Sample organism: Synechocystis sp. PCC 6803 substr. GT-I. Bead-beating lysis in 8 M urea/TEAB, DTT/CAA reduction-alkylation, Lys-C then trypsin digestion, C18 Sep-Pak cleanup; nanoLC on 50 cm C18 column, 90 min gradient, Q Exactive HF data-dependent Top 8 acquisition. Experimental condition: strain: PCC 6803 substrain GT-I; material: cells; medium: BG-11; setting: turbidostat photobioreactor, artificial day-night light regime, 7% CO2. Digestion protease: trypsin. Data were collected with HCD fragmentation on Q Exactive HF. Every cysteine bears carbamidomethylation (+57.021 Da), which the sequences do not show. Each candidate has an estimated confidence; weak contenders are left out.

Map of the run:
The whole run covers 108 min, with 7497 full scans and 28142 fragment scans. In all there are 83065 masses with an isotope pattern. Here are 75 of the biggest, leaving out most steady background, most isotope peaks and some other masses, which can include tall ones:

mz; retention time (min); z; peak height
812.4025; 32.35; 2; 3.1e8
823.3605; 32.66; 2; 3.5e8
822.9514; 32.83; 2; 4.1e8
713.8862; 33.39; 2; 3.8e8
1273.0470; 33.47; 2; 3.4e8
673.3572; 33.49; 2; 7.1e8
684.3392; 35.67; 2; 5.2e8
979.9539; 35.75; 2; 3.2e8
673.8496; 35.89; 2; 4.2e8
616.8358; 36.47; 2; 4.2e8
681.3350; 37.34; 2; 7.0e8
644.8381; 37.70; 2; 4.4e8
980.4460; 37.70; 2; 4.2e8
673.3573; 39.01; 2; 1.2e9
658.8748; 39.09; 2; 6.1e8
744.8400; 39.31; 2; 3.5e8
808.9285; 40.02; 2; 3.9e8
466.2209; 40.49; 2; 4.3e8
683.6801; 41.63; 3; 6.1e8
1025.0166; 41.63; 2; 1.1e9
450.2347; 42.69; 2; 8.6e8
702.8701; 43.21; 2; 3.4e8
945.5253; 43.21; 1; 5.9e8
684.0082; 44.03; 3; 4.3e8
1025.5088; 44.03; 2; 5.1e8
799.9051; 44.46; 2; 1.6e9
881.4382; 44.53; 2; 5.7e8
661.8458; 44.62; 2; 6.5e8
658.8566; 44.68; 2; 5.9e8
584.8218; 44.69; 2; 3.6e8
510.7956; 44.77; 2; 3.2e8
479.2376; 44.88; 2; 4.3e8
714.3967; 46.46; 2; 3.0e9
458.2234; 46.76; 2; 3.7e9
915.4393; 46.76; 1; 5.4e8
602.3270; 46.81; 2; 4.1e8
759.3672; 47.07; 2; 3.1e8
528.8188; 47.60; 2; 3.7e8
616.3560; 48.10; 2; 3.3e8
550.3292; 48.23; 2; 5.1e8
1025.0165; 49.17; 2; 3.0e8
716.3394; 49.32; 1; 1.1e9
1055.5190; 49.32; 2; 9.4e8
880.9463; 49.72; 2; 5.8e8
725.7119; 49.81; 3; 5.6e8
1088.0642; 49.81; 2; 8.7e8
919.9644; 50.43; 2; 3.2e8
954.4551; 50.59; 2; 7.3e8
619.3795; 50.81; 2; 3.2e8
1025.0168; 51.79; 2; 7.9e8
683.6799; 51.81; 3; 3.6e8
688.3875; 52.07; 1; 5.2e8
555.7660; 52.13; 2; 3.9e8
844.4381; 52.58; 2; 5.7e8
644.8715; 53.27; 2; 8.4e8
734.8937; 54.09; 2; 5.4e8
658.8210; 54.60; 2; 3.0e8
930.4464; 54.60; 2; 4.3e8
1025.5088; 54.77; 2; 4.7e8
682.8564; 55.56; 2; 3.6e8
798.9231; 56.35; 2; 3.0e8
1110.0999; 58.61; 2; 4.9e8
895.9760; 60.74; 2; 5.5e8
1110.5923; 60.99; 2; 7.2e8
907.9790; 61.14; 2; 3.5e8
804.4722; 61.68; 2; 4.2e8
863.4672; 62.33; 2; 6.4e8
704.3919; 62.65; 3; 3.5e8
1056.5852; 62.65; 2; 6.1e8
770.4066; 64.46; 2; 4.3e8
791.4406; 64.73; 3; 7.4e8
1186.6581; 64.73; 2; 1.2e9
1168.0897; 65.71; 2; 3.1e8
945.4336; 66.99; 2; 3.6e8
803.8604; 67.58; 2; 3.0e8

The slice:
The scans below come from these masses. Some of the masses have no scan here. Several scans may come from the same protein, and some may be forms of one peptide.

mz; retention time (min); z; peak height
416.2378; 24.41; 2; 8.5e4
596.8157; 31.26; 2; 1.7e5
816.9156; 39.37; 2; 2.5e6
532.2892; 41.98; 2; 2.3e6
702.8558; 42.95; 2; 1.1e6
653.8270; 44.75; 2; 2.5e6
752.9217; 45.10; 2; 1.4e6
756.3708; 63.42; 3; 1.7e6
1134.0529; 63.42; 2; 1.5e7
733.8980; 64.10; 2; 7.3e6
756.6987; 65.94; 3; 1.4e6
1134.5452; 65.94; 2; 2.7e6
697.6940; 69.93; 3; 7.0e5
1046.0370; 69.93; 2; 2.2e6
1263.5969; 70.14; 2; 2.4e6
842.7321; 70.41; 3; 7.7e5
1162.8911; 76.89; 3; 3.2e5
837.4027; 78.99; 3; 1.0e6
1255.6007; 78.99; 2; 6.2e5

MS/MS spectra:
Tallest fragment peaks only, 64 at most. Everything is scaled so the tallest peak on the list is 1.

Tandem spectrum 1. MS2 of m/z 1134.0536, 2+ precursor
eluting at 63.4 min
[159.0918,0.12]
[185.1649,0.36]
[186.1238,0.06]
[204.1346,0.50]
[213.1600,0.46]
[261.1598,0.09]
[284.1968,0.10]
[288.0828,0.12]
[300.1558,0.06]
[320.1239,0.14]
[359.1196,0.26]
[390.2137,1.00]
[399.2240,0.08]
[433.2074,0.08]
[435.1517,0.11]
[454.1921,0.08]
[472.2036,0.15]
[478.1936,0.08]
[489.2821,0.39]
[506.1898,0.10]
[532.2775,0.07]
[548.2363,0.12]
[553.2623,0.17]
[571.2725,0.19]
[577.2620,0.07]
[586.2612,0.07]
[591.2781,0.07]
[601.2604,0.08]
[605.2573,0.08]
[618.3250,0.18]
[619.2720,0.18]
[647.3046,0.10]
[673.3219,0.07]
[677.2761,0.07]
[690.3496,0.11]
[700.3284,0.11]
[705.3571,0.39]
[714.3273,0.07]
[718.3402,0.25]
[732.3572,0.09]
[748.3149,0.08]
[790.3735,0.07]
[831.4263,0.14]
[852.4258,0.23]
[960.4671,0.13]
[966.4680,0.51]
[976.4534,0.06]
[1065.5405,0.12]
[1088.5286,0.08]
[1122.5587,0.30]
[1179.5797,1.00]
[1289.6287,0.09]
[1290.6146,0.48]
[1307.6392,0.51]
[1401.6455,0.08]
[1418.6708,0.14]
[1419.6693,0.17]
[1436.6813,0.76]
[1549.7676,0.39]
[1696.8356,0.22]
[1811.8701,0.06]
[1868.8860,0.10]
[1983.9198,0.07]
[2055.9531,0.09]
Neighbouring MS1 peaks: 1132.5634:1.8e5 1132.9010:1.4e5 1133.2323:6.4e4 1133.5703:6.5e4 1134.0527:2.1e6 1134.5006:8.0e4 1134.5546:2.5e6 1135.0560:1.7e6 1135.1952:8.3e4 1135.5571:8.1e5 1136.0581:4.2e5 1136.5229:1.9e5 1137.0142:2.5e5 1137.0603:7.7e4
Sequences that fit:
1. VLADGDFLEQGGVNFSEVWGK: 99%
Source protein: Oxygen-dependent coproporphyrinogen-III oxidase (hemF, P72848)
Peak assignments: [(159.0918, "imm. W"), (185.1649, "a2"), (186.1238, "y2-H2O"), (204.1346, "y2"), (213.1600, "b2"), (261.1598, "int FL"), (284.1968, "b3"), (288.0828, "int DGD"), (300.1558, "int LAD"), (320.1239, "int GDF"), (359.1196, "int ADGD"), (390.2137, "y3"), (399.2240, "b4"), (433.2074, "int GDFL"), (435.1517, "int DGDF"), (478.1936, "int NFSE"), (489.2821, "y4"), (553.2623, "b6-H2O"), (571.2725, "b6"), (618.3250, "y5"), (690.3496, "a7"), (700.3284, "b7-H2O"), (705.3571, "y6"), (718.3402, "b7"), (831.4263, "b8"), (852.4258, "y7"), (960.4671, "b9"), (966.4680, "y8"), (1065.5405, "y9"), (1088.5286, "b10"), (1122.5587, "y10"), (1179.5797, "y11"), (1289.6287, "y12-H2O"), (1290.6146, "y12-NH3"), (1307.6392, "y12"), (1418.6708, "y13-H2O"), (1419.6693, "y13-H2O iso1"), (1436.6813, "y13"), (1549.7676, "y14"), (1696.8356, "y15"), (1811.8701, "y16"), (1868.8860, "y17"), (1983.9198, "y18")]

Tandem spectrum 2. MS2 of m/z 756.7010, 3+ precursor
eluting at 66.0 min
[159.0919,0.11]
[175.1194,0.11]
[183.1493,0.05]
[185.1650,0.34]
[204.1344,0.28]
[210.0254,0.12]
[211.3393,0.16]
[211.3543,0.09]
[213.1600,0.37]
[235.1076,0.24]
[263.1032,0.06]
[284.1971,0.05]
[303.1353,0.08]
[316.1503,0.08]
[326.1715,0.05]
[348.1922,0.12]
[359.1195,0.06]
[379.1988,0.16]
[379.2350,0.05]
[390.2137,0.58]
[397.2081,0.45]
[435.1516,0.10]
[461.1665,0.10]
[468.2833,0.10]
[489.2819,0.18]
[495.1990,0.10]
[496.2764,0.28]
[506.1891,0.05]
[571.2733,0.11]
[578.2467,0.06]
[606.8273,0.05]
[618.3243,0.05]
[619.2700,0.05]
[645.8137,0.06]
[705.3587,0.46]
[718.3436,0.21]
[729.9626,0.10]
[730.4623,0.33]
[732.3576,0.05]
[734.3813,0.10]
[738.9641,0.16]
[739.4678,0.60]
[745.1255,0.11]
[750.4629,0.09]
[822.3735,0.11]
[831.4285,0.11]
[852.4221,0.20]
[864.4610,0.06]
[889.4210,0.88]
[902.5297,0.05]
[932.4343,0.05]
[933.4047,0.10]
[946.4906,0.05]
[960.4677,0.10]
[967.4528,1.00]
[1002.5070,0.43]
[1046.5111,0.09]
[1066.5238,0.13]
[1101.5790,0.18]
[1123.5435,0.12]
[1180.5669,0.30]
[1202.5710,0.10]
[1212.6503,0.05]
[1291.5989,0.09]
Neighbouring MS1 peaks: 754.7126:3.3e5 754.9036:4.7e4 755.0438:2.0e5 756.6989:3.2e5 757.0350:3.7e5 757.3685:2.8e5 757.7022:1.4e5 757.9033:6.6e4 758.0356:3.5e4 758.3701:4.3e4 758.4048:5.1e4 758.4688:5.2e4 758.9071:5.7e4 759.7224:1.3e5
Against scan 1, this peptide measures about 0.99 Da heavier. The peaks in common include that scan's b8, b9, y2, y3, y4, y5, y6 and y7. Shifted by that mass: that scan's y8 to 967.4528, y9 to 1066.5238, y10 to 1123.5435, y11 to 1180.5669.
Sequences that fit:
1. VLADGDFLEQGGVN(deam)FSEVWGK: 99%
Source protein: Oxygen-dependent coproporphyrinogen-III oxidase (hemF, P72848)
Peak assignments: [(159.0919, "imm. W"), (185.1650, "a2"), (204.1344, "y2"), (213.1600, "b2"), (235.1076, "int FS"), (263.1032, "int DF"), (284.1971, "b3"), (316.1503, "int SEV"), (359.1195, "int ADGD"), (390.2137, "y3"), (435.1516, "int DGDF"), (489.2819, "y4"), (571.2733, "b6"), (618.3243, "y5"), (645.8137, "y12-H2O++"), (705.3587, "y6"), (718.3436, "b7"), (831.4285, "b8"), (852.4221, "y7"), (960.4677, "b9"), (967.4528, "y8"), (1066.5238, "y9"), (1123.5435, "y10"), (1180.5669, "y11"), (1202.5710, "b12"), (1291.5989, "y12-NH3")]

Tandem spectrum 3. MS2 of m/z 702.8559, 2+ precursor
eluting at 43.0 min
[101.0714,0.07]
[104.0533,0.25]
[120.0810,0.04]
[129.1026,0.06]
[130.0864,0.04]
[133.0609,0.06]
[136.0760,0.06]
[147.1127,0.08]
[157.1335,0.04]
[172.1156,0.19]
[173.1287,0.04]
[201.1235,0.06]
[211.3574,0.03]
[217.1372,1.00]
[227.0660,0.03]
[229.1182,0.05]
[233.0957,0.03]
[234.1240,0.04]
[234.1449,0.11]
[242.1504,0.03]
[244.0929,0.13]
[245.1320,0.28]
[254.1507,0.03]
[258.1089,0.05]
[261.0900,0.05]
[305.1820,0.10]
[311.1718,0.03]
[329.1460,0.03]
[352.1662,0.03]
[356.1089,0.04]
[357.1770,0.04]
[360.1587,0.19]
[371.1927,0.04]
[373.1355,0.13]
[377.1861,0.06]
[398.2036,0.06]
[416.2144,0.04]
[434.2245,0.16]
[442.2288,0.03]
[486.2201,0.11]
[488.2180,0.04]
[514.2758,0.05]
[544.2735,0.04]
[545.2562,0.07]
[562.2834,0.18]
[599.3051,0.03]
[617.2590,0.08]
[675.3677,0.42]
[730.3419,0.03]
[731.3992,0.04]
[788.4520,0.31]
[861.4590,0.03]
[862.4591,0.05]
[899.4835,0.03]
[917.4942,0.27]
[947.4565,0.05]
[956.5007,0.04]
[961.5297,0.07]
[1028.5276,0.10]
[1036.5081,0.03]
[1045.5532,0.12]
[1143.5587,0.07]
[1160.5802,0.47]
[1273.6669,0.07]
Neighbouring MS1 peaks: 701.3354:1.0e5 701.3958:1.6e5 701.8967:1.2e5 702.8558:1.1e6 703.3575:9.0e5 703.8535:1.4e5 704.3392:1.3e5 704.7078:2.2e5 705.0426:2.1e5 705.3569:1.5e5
Sequences that fit:
1. MLDQEILQEASK: 99%
Source protein: Sll1396 protein (sll1396, P72619)
Peak assignments: [(101.0714, "imm. Q"), (104.0533, "imm. M"), (129.1026, "y1-H2O"), (130.0864, "y1-NH3"), (147.1127, "y1"), (201.1235, "int LD-CO"), (217.1372, "a2"), (229.1182, "int LD"), (234.1449, "y2"), (242.1504, "int LQ"), (244.0929, "int DQ"), (245.1320, "b2"), (258.1089, "int QE"), (305.1820, "y3"), (329.1460, "int QEA"), (357.1770, "int LDQ"), (360.1587, "b3"), (371.1927, "int QEI"), (373.1355, "int DQE"), (416.2144, "y4-H2O"), (434.2245, "y4"), (442.2288, "int LQEA"), (486.2201, "int LDQE"), (488.2180, "b4"), (514.2758, "y9-H2O++"), (544.2735, "y5-H2O"), (545.2562, "y5-NH3"), (562.2834, "y5"), (617.2590, "b5"), (675.3677, "y6"), (730.3419, "b6"), (788.4520, "y7"), (899.4835, "y8-H2O"), (917.4942, "y8"), (1028.5276, "y9-NH3"), (1045.5532, "y9"), (1143.5587, "y10-NH3"), (1160.5802, "y10"), (1273.6669, "y11")]

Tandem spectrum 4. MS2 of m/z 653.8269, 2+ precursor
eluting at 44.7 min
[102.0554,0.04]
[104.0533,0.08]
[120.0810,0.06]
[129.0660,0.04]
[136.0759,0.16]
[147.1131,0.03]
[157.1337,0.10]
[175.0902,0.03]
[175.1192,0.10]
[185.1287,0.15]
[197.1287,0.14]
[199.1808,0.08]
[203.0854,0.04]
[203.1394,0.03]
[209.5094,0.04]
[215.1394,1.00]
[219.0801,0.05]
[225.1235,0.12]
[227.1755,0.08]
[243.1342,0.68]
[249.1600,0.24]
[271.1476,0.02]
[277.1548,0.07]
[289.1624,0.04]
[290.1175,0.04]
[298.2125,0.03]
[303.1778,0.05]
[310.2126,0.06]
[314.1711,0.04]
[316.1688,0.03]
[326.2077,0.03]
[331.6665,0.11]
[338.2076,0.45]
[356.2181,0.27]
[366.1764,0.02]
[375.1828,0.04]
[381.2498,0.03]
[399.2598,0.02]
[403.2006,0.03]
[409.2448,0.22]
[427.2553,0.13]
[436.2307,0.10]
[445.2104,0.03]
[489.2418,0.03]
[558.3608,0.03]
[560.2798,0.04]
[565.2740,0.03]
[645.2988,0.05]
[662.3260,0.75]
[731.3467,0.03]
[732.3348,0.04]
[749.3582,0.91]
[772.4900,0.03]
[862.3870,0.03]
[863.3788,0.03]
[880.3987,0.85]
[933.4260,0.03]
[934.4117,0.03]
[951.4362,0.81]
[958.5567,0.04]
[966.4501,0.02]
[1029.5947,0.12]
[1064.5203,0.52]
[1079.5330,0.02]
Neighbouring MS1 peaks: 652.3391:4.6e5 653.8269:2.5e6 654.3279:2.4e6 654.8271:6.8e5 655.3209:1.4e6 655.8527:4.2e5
Sequences that fit:
1. EILAMSPEFNR: 99%
Source protein: Demethylphylloquinone reductase NdbB (ndbB, P73735)
Peak assignments: [(102.0554, "a1"), (104.0533, "imm. M"), (120.0810, "imm. F"), (157.1337, "int LA-CO"), (175.0902, "int AM-CO"), (175.1192, "y1"), (185.1287, "int LA"), (199.1808, "int IL-CO"), (203.0854, "int AM"), (215.1394, "a2"), (219.0801, "int MS"), (225.1235, "b2-H2O"), (227.1755, "int IL"), (243.1342, "b2"), (289.1624, "y2"), (290.1175, "int AMS"), (298.2125, "int ILA"), (316.1688, "int LAM"), (331.6665, "y5++"), (338.2076, "b3-H2O"), (356.2181, "b3"), (366.1764, "y6-H2O++"), (375.1828, "y6++"), (399.2598, "a4"), (403.2006, "int LAMS"), (409.2448, "b4-H2O"), (427.2553, "b4"), (436.2307, "y3"), (565.2740, "y4"), (645.2988, "y5-NH3"), (662.3260, "y5"), (731.3467, "y6-H2O"), (732.3348, "y6-NH3"), (749.3582, "y6"), (862.3870, "y7-H2O"), (863.3788, "y7-NH3"), (880.3987, "y7"), (933.4260, "y8-H2O"), (934.4117, "y8-NH3"), (951.4362, "y8"), (1064.5203, "y9")]
Looks chimeric with: YIAGETIAQVIK (2+), giving y1 147.1131, b2 277.1548, y5 558.3608, y7 772.4900, y9 958.5567, y10 1029.5947

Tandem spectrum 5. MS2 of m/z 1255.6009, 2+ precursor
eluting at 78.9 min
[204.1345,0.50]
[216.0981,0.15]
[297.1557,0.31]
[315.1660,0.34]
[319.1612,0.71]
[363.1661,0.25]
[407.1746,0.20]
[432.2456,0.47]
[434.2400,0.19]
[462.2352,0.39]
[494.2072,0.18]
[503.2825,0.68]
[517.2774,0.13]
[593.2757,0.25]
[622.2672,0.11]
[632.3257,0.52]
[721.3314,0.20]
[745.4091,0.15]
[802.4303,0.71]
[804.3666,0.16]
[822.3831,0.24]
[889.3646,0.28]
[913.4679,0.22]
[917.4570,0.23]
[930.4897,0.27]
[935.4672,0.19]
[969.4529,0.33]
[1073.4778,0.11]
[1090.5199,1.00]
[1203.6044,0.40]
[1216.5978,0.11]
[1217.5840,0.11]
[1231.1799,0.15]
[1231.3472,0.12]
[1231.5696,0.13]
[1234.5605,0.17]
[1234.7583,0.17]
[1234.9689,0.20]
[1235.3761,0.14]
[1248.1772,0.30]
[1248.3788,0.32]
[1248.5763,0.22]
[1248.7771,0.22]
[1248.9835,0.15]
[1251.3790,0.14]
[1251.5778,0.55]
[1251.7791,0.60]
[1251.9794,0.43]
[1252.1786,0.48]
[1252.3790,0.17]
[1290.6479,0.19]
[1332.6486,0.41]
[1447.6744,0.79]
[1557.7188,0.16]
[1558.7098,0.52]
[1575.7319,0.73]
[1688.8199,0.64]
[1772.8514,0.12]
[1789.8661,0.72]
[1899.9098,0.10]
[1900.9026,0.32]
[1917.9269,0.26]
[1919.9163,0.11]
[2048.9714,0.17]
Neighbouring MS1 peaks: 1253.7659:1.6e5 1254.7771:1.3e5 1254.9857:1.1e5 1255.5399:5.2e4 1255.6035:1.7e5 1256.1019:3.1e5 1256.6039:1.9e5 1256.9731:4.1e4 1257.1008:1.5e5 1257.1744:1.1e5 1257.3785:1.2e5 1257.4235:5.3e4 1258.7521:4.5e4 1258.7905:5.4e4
Sequences that fit:
1. VSQFMQTLQDEICQGLEALDGK: 99%
Source protein: Oxygen-dependent coproporphyrinogen-III oxidase (hemF, P72848)
Peak assignments: [(204.1345, "y2"), (216.0981, "int SQ"), (297.1557, "b3-H2O"), (315.1660, "b3"), (319.1612, "y3"), (363.1661, "int SQF"), (407.1746, "int QFM"), (432.2456, "y4"), (434.2400, "a4"), (462.2352, "b4"), (494.2072, "int SQFM"), (503.2825, "y5"), (593.2757, "b5"), (632.3257, "y6"), (721.3314, "b6"), (745.4091, "y7"), (802.4303, "y8"), (804.3666, "b7-H2O"), (822.3831, "b7"), (913.4679, "y9-NH3"), (917.4570, "b8-H2O"), (930.4897, "y9"), (935.4672, "b8"), (1090.5199, "y10"), (1203.6044, "y11"), (1332.6486, "y12"), (1447.6744, "y13"), (1557.7188, "y14-H2O"), (1558.7098, "y14-NH3"), (1575.7319, "y14"), (1688.8199, "y15"), (1772.8514, "y16-NH3"), (1789.8661, "y16"), (1899.9098, "y17-H2O"), (1900.9026, "y17-NH3"), (1917.9269, "y17"), (2048.9714, "y18")]

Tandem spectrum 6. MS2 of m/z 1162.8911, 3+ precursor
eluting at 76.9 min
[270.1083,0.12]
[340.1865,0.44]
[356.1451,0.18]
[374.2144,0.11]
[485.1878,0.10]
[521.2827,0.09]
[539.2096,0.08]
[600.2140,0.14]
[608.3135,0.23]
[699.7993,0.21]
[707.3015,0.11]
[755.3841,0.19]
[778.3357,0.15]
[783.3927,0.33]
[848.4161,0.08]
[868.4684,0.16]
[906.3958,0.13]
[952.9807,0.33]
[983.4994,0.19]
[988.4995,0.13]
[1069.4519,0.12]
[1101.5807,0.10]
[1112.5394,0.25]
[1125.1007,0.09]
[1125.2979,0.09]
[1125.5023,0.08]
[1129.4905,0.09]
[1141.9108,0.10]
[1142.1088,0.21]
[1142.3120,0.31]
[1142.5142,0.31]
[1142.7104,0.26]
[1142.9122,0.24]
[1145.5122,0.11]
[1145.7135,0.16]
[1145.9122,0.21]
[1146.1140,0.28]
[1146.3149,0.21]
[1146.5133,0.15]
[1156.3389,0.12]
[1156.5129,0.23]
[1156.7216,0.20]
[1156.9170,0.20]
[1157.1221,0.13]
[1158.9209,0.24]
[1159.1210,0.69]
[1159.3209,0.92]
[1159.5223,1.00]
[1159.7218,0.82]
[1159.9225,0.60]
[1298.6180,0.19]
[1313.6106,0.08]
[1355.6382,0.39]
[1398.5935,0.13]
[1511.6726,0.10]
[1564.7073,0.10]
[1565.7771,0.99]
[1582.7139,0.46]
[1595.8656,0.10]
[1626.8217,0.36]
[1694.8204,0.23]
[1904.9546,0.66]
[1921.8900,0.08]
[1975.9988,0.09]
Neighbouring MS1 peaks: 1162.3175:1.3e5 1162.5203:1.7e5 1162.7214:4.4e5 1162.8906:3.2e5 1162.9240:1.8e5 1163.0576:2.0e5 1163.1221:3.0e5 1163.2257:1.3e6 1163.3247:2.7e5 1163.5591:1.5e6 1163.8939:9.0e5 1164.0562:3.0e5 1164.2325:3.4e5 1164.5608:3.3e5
Sequences that fit:
1. GPDPN(deam)GPAAQYSNQLAPIEPLGWEDLFSFAQR: 95%
Source protein: Oxygen-dependent coproporphyrinogen-III oxidase (hemF, P72848)
Peak assignments: [(270.1083, "b3"), (340.1865, "int PIE"), (374.2144, "y3"), (521.2827, "y4"), (539.2096, "b6"), (608.3135, "y5"), (707.3015, "b8"), (755.3841, "y6"), (778.3357, "b9"), (783.3927, "y13++"), (868.4684, "y7"), (906.3958, "b10"), (952.9807, "y16++"), (983.4994, "y8"), (988.4995, "y17++"), (1069.4519, "b11"), (1112.5394, "y9"), (1298.6180, "y10"), (1355.6382, "y11"), (1398.5935, "b14"), (1511.6726, "b15"), (1564.7073, "b16-H2O"), (1565.7771, "y13"), (1582.7139, "b16"), (1694.8204, "y14"), (1904.9546, "y16"), (1921.8900, "b19"), (1975.9988, "y17")]

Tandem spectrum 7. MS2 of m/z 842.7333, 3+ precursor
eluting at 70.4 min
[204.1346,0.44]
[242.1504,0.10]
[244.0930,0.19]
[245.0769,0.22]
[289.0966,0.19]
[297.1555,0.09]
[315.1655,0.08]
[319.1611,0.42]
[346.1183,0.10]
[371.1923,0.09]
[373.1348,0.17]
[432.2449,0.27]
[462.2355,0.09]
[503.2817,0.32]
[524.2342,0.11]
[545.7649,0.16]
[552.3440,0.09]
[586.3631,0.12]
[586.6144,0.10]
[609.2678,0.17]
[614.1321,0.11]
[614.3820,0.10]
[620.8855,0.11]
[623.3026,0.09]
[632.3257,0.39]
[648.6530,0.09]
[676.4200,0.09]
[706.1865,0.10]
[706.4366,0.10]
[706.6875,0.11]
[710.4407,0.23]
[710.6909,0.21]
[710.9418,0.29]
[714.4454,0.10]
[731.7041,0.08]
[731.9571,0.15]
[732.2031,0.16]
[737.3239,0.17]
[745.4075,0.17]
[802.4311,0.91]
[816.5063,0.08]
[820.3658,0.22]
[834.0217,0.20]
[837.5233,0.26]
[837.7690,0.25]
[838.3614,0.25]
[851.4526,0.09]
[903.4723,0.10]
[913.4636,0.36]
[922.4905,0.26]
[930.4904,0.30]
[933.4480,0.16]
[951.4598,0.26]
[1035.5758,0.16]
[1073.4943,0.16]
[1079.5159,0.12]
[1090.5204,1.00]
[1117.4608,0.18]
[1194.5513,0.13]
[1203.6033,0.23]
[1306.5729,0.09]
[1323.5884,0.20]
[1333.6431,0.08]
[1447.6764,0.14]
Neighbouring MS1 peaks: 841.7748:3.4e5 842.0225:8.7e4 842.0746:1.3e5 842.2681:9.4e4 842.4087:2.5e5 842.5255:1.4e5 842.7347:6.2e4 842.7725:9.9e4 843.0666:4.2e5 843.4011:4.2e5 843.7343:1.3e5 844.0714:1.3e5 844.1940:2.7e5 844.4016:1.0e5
Relative to scan 5, the neutral mass is about 15.99 Da heavier. Recurring here: that scan's y5, y6, y7, y8, y9, y10, y11 and y13. Moved by the same mass: that scan's b5 to 609.2678, b6 to 737.3239, b8 to 951.4598.
Sequences that fit:
1. VSQFM(ox)QTLQDEICQGLEALDGK: 99%
Source protein: Oxygen-dependent coproporphyrinogen-III oxidase (hemF, P72848)
Peak assignments: [(204.1346, "y2"), (242.1504, "int LQ"), (244.0930, "int QD"), (245.0769, "int DE"), (289.0966, "int CQ"), (297.1555, "b3-H2O"), (315.1655, "b3"), (319.1611, "y3"), (346.1183, "int CQG"), (371.1923, "int GLEA"), (373.1348, "int QDE"), (432.2449, "y4"), (462.2355, "b4"), (503.2817, "y5"), (545.7649, "y10++"), (609.2678, "b5"), (632.3257, "y6"), (737.3239, "b6"), (745.4075, "y7"), (802.4311, "y8"), (820.3658, "b7-H2O"), (913.4636, "y9-NH3"), (930.4904, "y9"), (933.4480, "b8-H2O"), (951.4598, "b8"), (1073.4943, "y10-NH3"), (1079.5159, "b9"), (1090.5204, "y10"), (1194.5513, "b10"), (1203.6033, "y11"), (1306.5729, "b11-NH3"), (1323.5884, "b11"), (1447.6764, "y13")]

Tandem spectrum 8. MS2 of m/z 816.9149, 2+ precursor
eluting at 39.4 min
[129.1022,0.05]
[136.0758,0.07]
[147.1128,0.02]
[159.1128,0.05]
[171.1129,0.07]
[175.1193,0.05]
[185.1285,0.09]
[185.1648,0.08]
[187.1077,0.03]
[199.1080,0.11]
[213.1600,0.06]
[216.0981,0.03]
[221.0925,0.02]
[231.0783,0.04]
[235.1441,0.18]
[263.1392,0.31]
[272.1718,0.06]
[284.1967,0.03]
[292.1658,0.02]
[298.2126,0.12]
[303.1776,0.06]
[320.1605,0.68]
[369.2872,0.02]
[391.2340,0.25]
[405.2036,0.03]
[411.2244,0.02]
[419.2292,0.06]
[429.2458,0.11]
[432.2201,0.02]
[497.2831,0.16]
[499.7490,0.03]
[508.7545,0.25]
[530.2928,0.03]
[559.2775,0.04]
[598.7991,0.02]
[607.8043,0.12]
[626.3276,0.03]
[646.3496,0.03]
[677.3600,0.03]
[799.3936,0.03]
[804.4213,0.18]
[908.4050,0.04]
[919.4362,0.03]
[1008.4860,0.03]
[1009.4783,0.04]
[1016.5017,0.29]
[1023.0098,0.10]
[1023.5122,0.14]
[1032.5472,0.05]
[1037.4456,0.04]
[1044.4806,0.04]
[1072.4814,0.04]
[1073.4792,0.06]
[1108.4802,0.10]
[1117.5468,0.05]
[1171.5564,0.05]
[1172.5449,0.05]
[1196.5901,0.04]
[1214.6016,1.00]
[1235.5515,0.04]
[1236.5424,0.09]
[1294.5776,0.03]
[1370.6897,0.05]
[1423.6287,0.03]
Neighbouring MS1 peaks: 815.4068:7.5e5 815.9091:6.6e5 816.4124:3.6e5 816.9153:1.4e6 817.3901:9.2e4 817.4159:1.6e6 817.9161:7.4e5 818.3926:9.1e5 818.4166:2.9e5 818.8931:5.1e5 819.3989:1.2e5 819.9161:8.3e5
Sequences that fit:
1. VYGVPTPDGTTIEQR: 99%
Source protein: Sll1036 protein (sll1036, P72751)
Peak assignments: [(136.0758, "imm. Y"), (171.1129, "int PT-CO"), (175.1193, "y1"), (199.1080, "int PT"), (221.0925, "int YG"), (235.1441, "a2"), (263.1392, "b2"), (292.1658, "a3"), (303.1776, "y2"), (320.1605, "b3"), (391.2340, "a4"), (419.2292, "b4"), (432.2201, "y3"), (499.7490, "y9-H2O++"), (508.7545, "y9++"), (559.2775, "y10++"), (598.7991, "y11-H2O++"), (607.8043, "y11++"), (646.3496, "y5"), (804.4213, "y7"), (1016.5017, "y9"), (1117.5468, "y10"), (1196.5901, "y11-H2O"), (1214.6016, "y11"), (1370.6897, "y13")]

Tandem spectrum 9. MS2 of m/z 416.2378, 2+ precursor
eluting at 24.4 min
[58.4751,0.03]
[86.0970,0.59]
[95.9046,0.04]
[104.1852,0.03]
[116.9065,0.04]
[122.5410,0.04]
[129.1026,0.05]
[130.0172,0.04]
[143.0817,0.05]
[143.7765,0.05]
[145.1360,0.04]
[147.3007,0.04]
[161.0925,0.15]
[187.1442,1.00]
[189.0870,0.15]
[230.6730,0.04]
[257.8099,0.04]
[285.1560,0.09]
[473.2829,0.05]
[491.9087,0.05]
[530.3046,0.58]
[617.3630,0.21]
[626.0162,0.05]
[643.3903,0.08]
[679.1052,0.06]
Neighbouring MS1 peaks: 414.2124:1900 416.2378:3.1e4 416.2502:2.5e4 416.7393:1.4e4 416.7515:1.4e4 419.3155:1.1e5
Sequences that fit:
1. STIGALNR: 90%
Source protein: General secretion pathway protein G (hofG, P73704)
Peak assignments: [(86.0970, "imm. L/I"), (161.0925, "a2"), (189.0870, "b2"), (473.2829, "y4"), (530.3046, "y5"), (643.3903, "y6")]

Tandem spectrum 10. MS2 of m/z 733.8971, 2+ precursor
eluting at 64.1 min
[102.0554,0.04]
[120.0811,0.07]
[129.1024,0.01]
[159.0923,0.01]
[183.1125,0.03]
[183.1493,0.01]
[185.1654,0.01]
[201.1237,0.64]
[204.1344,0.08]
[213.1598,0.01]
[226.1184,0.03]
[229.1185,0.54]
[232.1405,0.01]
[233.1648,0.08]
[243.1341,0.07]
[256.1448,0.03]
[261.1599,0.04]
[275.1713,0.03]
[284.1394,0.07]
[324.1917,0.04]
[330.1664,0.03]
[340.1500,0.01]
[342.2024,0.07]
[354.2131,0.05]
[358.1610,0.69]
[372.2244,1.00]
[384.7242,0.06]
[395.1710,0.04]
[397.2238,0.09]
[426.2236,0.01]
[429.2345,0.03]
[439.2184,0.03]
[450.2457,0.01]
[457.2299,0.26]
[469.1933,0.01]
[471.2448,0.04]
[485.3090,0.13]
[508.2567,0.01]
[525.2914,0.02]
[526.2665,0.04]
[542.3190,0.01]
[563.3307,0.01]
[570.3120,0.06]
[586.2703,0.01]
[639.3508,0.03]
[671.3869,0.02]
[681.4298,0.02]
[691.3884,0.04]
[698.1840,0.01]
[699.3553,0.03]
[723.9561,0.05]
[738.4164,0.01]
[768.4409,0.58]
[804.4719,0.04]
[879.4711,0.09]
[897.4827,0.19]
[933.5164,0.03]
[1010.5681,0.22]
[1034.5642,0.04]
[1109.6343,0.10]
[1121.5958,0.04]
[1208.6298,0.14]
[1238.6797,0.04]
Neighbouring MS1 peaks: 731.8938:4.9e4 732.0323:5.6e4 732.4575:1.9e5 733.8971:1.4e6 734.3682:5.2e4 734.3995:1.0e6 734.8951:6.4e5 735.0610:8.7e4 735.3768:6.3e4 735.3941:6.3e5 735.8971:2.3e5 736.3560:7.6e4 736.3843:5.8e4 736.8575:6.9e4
Sequences that fit:
1. DLEVLEPWLPAGK: 99%
Source protein: 4-hydroxy-3-methylbut-2-enyl diphosphate reductase (ispH, Q55643)
Peak assignments: [(102.0554, "imm. E"), (129.1024, "y1-H2O"), (159.0923, "imm. W"), (185.1654, "int VL-CO"), (201.1237, "a2"), (204.1344, "y2"), (213.1598, "int VL"), (226.1184, "int PAG"), (229.1185, "b2"), (243.1341, "int LE"), (256.1448, "int PW-CO"), (275.1713, "y3"), (284.1394, "int PW"), (324.1917, "int LEV-H2O"), (330.1664, "a3"), (340.1500, "b3-H2O"), (342.2024, "int LEV"), (354.2131, "y4-H2O"), (358.1610, "b3"), (372.2244, "y4"), (384.7242, "y7++"), (397.2238, "int PWL"), (429.2345, "a4"), (439.2184, "b4-H2O"), (457.2299, "b4"), (471.2448, "int EVLE"), (485.3090, "y5"), (526.2665, "int LEPW"), (542.3190, "a5"), (570.3120, "b5"), (671.3869, "y6"), (699.3553, "b6"), (768.4409, "y7"), (879.4711, "y8-H2O"), (897.4827, "y8"), (1010.5681, "y9"), (1109.6343, "y10"), (1238.6797, "y11")]
Looks chimeric with: FLSSTELQIAFGR (2+), giving y2 232.1405, b2 261.1599, y4 450.2457, y5 563.3307, y6 691.3884, y7 804.4719, y8 933.5164, y9 1034.5642, y10 1121.5958, y11 1208.6298

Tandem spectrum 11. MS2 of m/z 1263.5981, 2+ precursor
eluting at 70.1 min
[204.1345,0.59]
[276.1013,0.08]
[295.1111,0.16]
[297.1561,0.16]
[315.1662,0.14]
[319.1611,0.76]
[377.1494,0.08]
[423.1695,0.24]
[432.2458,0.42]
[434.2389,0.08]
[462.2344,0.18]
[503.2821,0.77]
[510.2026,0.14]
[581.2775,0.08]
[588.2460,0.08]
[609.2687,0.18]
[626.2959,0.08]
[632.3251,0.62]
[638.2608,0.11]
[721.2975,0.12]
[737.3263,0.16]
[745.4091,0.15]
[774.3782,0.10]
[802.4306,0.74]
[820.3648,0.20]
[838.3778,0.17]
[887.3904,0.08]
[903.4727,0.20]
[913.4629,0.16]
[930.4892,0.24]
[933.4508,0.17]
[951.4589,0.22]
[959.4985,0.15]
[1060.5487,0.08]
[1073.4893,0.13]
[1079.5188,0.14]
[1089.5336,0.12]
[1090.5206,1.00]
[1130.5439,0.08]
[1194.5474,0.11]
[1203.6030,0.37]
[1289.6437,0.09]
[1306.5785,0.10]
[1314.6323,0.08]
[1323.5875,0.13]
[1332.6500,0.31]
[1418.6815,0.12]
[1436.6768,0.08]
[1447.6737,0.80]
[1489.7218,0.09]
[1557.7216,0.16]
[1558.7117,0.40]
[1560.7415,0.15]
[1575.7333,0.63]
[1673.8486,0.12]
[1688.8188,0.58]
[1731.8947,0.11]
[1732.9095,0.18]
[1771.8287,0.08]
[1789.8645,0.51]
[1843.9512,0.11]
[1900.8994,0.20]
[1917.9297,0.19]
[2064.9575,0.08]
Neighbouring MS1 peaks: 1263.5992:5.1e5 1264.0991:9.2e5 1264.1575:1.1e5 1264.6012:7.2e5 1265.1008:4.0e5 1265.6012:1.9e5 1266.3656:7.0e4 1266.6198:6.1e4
Same neutral mass as scan 7, in a different charge state and at about the same time. Shared peaks include that scan's y5, y6, y7, y8, y9, y10, y11 and y13.
Sequences that fit:
1. VSQFM(ox)QTLQDEICQGLEALDGK: 99%
Source protein: Oxygen-dependent coproporphyrinogen-III oxidase (hemF, P72848)
Peak assignments: [(204.1345, "y2"), (276.1013, "int M(ox)Q"), (295.1111, "int FM(ox)"), (297.1561, "b3-H2O"), (315.1662, "b3"), (319.1611, "y3"), (377.1494, "int M(ox)QT"), (423.1695, "int QFM(ox)"), (432.2458, "y4"), (434.2389, "a4"), (462.2344, "b4"), (503.2821, "y5"), (510.2026, "int SQFM(ox)"), (581.2775, "a5"), (609.2687, "b5"), (632.3251, "y6"), (737.3263, "b6"), (745.4091, "y7"), (774.3782, "b7-CH4SO"), (802.4306, "y8"), (820.3648, "b7-H2O"), (838.3778, "b7"), (913.4629, "y9-NH3"), (930.4892, "y9"), (933.4508, "b8-H2O"), (951.4589, "b8"), (1073.4893, "y10-NH3"), (1079.5188, "b9"), (1090.5206, "y10"), (1130.5439, "b10-CH4SO"), (1194.5474, "b10"), (1203.6030, "y11"), (1314.6323, "y12-H2O"), (1323.5875, "b11"), (1332.6500, "y12"), (1436.6768, "b12"), (1447.6737, "y13"), (1557.7216, "y14-H2O"), (1558.7117, "y14-NH3"), (1575.7333, "y14"), (1688.8188, "y15"), (1789.8645, "y16"), (1900.8994, "y17-NH3"), (1917.9297, "y17"), (2064.9575, "y18")]

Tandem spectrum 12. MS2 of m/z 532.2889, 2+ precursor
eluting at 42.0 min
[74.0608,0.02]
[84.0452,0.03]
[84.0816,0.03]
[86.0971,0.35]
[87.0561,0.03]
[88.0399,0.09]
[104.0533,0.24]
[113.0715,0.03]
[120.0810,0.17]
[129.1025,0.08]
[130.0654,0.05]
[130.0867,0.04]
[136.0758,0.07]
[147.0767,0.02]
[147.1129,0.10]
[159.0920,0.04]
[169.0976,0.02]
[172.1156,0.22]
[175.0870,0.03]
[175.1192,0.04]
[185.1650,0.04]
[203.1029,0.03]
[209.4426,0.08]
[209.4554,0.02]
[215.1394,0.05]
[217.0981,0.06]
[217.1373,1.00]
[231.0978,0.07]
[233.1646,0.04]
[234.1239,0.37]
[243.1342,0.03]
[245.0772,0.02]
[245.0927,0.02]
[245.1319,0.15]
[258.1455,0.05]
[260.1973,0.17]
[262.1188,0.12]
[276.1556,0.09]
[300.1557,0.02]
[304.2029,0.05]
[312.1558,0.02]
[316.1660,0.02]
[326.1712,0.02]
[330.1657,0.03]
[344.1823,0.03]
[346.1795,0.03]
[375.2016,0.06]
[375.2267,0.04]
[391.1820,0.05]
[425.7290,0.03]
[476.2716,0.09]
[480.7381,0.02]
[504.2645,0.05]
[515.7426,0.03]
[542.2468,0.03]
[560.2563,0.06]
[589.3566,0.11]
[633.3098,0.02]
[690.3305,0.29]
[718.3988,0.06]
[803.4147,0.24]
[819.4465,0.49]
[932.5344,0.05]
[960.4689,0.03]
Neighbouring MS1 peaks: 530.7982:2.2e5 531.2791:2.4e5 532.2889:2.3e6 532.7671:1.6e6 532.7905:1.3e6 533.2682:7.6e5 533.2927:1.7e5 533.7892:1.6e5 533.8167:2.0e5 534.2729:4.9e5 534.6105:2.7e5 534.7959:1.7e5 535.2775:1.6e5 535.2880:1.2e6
Sequences that fit:
1. MITELTDLK: 99%
Source protein: Peptide chain release factor 2 (prfB, P74476)
Peak assignments: [(74.0608, "imm. T"), (84.0452, "imm. E-H2O"), (84.0816, "imm. K-NH3"), (86.0971, "imm. L/I"), (88.0399, "imm. D"), (104.0533, "imm. M"), (129.1025, "y1-H2O"), (130.0867, "y1-NH3"), (147.1129, "y1"), (203.1029, "int TE-CO"), (215.1394, "int IT"), (217.1373, "a2"), (231.0978, "int TE"), (243.1342, "int EL"), (245.1319, "b2"), (260.1973, "y2"), (312.1558, "int LTD-H2O"), (326.1712, "int ITE-H2O"), (330.1657, "int LTD"), (344.1823, "int ITE"), (346.1795, "b3"), (375.2267, "y3"), (476.2716, "y4"), (589.3566, "y5"), (718.3988, "y6"), (819.4465, "y7"), (932.5344, "y8")]
Looks chimeric with: NFLGELDEK (2+), giving b2 262.1188, y2 276.1556, b3 375.2016, y3 391.1820, y4 504.2645, y5 633.3098, y6 690.3305, y7 803.4147

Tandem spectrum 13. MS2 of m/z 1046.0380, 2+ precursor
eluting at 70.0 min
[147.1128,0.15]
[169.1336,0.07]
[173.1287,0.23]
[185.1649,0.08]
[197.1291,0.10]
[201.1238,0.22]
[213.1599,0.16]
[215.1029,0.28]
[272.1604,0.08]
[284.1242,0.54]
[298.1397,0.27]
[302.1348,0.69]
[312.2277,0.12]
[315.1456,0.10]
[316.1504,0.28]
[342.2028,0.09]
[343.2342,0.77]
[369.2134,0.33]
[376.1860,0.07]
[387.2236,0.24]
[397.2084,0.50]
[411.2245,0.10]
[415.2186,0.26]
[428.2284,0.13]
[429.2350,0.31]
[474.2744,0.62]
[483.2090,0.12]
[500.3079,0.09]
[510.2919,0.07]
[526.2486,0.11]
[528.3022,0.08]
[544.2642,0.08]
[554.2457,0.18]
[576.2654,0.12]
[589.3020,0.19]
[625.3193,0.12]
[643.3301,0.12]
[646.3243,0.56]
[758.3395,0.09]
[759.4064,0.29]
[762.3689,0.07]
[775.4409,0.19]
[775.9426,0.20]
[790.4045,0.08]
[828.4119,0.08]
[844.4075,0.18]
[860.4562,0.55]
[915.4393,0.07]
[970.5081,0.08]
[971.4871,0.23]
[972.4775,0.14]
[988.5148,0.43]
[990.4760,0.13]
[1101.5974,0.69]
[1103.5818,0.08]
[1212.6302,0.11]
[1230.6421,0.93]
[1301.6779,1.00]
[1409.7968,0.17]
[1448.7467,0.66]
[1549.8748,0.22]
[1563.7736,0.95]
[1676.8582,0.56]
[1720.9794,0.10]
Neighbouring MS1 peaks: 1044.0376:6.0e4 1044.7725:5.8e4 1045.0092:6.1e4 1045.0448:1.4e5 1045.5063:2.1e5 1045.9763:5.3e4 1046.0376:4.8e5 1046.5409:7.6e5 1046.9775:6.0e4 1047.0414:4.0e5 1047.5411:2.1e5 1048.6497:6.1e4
Sequences that fit:
1. VDSILDFAELQTLGDMPVK: 99%
Source protein: ATP-binding protein (rfbB, P74730)
Peak assignments: [(147.1128, "y1"), (169.1336, "int PV-CO"), (173.1287, "int SI-CO"), (197.1291, "int PV"), (201.1238, "int SI"), (215.1029, "b2"), (272.1604, "int TLG"), (284.1242, "b3-H2O"), (298.1397, "int DSI-H2O"), (302.1348, "b3"), (316.1504, "int DSI"), (342.2028, "int ILD"), (343.2342, "y3"), (376.1860, "int LDF"), (387.2236, "a4"), (397.2084, "b4-H2O"), (415.2186, "b4"), (429.2350, "int DSIL"), (474.2744, "y4"), (500.3079, "a5"), (510.2919, "b5-H2O"), (528.3022, "b5"), (589.3020, "y5"), (625.3193, "b6-H2O"), (643.3301, "b6"), (646.3243, "y6"), (759.4064, "y7"), (790.4045, "b7"), (860.4562, "y8"), (970.5081, "y9-H2O"), (971.4871, "y9-NH3"), (988.5148, "y9"), (990.4760, "b9"), (1101.5974, "y10"), (1212.6302, "y11-H2O"), (1230.6421, "y11"), (1301.6779, "y12"), (1448.7467, "y13"), (1563.7736, "y14"), (1676.8582, "y15")]

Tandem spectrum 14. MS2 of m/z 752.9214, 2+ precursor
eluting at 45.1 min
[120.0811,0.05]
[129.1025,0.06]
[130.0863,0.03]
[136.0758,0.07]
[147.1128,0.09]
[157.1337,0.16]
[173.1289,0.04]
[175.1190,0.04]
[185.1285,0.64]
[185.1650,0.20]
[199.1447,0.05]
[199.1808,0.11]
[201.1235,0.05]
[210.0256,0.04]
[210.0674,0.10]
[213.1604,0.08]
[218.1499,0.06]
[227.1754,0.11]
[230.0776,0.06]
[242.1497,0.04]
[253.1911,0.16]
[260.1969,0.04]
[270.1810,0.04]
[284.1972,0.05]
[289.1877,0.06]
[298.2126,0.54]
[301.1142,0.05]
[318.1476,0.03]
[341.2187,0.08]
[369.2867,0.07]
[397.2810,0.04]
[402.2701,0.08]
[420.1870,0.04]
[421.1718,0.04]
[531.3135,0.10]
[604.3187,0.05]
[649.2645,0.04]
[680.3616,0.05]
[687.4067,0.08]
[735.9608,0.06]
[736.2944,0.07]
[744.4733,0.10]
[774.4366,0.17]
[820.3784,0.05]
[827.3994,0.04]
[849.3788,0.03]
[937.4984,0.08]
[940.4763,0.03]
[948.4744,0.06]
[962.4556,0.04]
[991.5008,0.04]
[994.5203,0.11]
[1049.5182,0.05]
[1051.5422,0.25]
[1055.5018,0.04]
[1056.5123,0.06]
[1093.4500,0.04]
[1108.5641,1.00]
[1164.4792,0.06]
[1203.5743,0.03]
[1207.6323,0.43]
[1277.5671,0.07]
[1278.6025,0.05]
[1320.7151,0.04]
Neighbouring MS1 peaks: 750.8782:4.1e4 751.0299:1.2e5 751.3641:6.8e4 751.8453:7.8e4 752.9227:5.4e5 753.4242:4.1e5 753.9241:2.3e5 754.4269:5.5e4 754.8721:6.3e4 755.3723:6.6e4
Sequences that fit:
1. IAIVGGGYSGVELAAK: 99%
Source protein: Demethylphylloquinone reductase NdbB (ndbB, P73735)
Peak assignments: [(129.1025, "y1-H2O"), (130.0863, "y1-NH3"), (136.0758, "imm. Y"), (147.1128, "y1"), (157.1337, "a2"), (185.1285, "b2"), (185.1650, "int IV-CO"), (201.1235, "y2-NH3"), (213.1604, "int IV"), (218.1499, "y2"), (270.1810, "int IVG"), (284.1972, "int AIV"), (289.1877, "y3"), (298.2126, "b3"), (341.2187, "int AIVG"), (369.2867, "a4"), (397.2810, "b4"), (402.2701, "y4"), (531.3135, "y5"), (604.3187, "y13++"), (687.4067, "y7"), (774.4366, "y8"), (937.4984, "y9"), (994.5203, "y10"), (1051.5422, "y11"), (1108.5641, "y12"), (1207.6323, "y13"), (1320.7151, "y14")]

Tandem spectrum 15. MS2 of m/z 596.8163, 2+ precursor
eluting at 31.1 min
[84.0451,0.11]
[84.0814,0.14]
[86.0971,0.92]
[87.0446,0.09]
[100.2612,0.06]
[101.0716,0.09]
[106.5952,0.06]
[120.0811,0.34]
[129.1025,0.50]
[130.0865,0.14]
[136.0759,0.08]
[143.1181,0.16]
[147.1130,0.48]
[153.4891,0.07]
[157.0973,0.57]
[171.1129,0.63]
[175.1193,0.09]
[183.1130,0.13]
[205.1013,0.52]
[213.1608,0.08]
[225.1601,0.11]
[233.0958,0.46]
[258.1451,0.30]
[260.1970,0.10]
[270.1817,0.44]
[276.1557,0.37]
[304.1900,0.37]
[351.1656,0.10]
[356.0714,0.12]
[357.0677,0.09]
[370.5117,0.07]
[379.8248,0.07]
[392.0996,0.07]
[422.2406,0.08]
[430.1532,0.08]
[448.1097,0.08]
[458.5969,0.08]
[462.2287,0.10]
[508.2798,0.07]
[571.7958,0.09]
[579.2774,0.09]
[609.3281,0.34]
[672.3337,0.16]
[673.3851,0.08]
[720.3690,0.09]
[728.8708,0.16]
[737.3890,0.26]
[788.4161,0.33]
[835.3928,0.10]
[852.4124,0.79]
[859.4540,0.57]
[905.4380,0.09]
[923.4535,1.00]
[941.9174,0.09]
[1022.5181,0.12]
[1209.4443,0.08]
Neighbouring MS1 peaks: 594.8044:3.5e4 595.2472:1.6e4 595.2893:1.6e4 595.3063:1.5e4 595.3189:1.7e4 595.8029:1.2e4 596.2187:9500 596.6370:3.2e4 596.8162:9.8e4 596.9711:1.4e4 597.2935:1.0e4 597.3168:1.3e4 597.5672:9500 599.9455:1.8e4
Sequences that fit:
1. LGVAN(deam)QTTM(ox)LK: 98%
Source protein: 4-hydroxy-3-methylbut-2-enyl diphosphate reductase (ispH, Q55643)
Peak assignments: [(84.0451, "imm. Q-NH3"), (84.0814, "imm. K-NH3"), (86.0971, "imm. L/I"), (101.0716, "imm. Q"), (129.1025, "y1-H2O"), (130.0865, "y1-NH3"), (143.1181, "a2"), (147.1130, "y1"), (157.0973, "int GV"), (171.1129, "b2"), (260.1970, "y2"), (270.1817, "b3"), (462.2287, "y8++"), (508.2798, "y4"), (609.3281, "y5"), (673.3851, "y6-CH4SO"), (737.3890, "y6"), (788.4161, "y7-CH4SO"), (835.3928, "y7-NH3"), (852.4124, "y7"), (859.4540, "y8-CH4SO"), (905.4380, "y8-H2O"), (923.4535, "y8"), (1022.5181, "y9")]

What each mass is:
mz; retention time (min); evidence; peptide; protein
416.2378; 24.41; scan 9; STIGALNR; hofG
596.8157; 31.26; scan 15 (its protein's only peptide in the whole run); LGVAN(deam)QTTM(ox)LK; ispH (rests on one peptide)
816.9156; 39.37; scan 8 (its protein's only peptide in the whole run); VYGVPTPDGTTIEQR; Sll1036 protein (P72751) (rests on one peptide)
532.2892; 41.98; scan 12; MITELTDLK; prfB
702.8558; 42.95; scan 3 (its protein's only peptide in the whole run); MLDQEILQEASK; Sll1396 protein (P72619) (rests on one peptide)
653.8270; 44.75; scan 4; EILAMSPEFNR; ndbB
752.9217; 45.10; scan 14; IAIVGGGYSGVELAAK; ndbB
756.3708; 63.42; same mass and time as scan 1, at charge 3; VLADGDFLEQGGVNFSEVWGK; hemF
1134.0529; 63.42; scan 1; VLADGDFLEQGGVNFSEVWGK; hemF
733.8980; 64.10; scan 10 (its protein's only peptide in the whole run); DLEVLEPWLPAGK; ispH (rests on one peptide)
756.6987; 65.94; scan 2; VLADGDFLEQGGVN(deam)FSEVWGK; hemF
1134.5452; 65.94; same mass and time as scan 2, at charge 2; VLADGDFLEQGGVN(deam)FSEVWGK; hemF
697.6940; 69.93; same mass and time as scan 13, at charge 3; VDSILDFAELQTLGDMPVK; rfbB
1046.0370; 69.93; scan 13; VDSILDFAELQTLGDMPVK; rfbB
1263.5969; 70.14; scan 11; VSQFM(ox)QTLQDEICQGLEALDGK; hemF
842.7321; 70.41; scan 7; VSQFM(ox)QTLQDEICQGLEALDGK; hemF
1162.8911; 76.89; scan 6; GPDPN(deam)GPAAQYSNQLAPIEPLGWEDLFSFAQR; hemF
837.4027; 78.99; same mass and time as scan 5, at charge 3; VSQFMQTLQDEICQGLEALDGK; hemF
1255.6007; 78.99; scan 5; VSQFMQTLQDEICQGLEALDGK; hemF

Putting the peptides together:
- Scans 1, 2, 5, 6, 7 and 11: 3 peptides of Oxygen-dependent coproporphyrinogen-III oxidase (hemF, P72848). These scans cover residues 24-45, 65-85 and 211-242 of its 340 residues.
- Scans 4 and 14: 2 peptides of Demethylphylloquinone reductase NdbB (ndbB, P73735). These scans cover residues 161-176 and 195-205 of its 404 residues.
- Scans 10 and 15: 2 peptides of 4-hydroxy-3-methylbut-2-enyl diphosphate reductase (ispH, Q55643). These scans cover residues 217-227 and 330-342 of its 379 residues.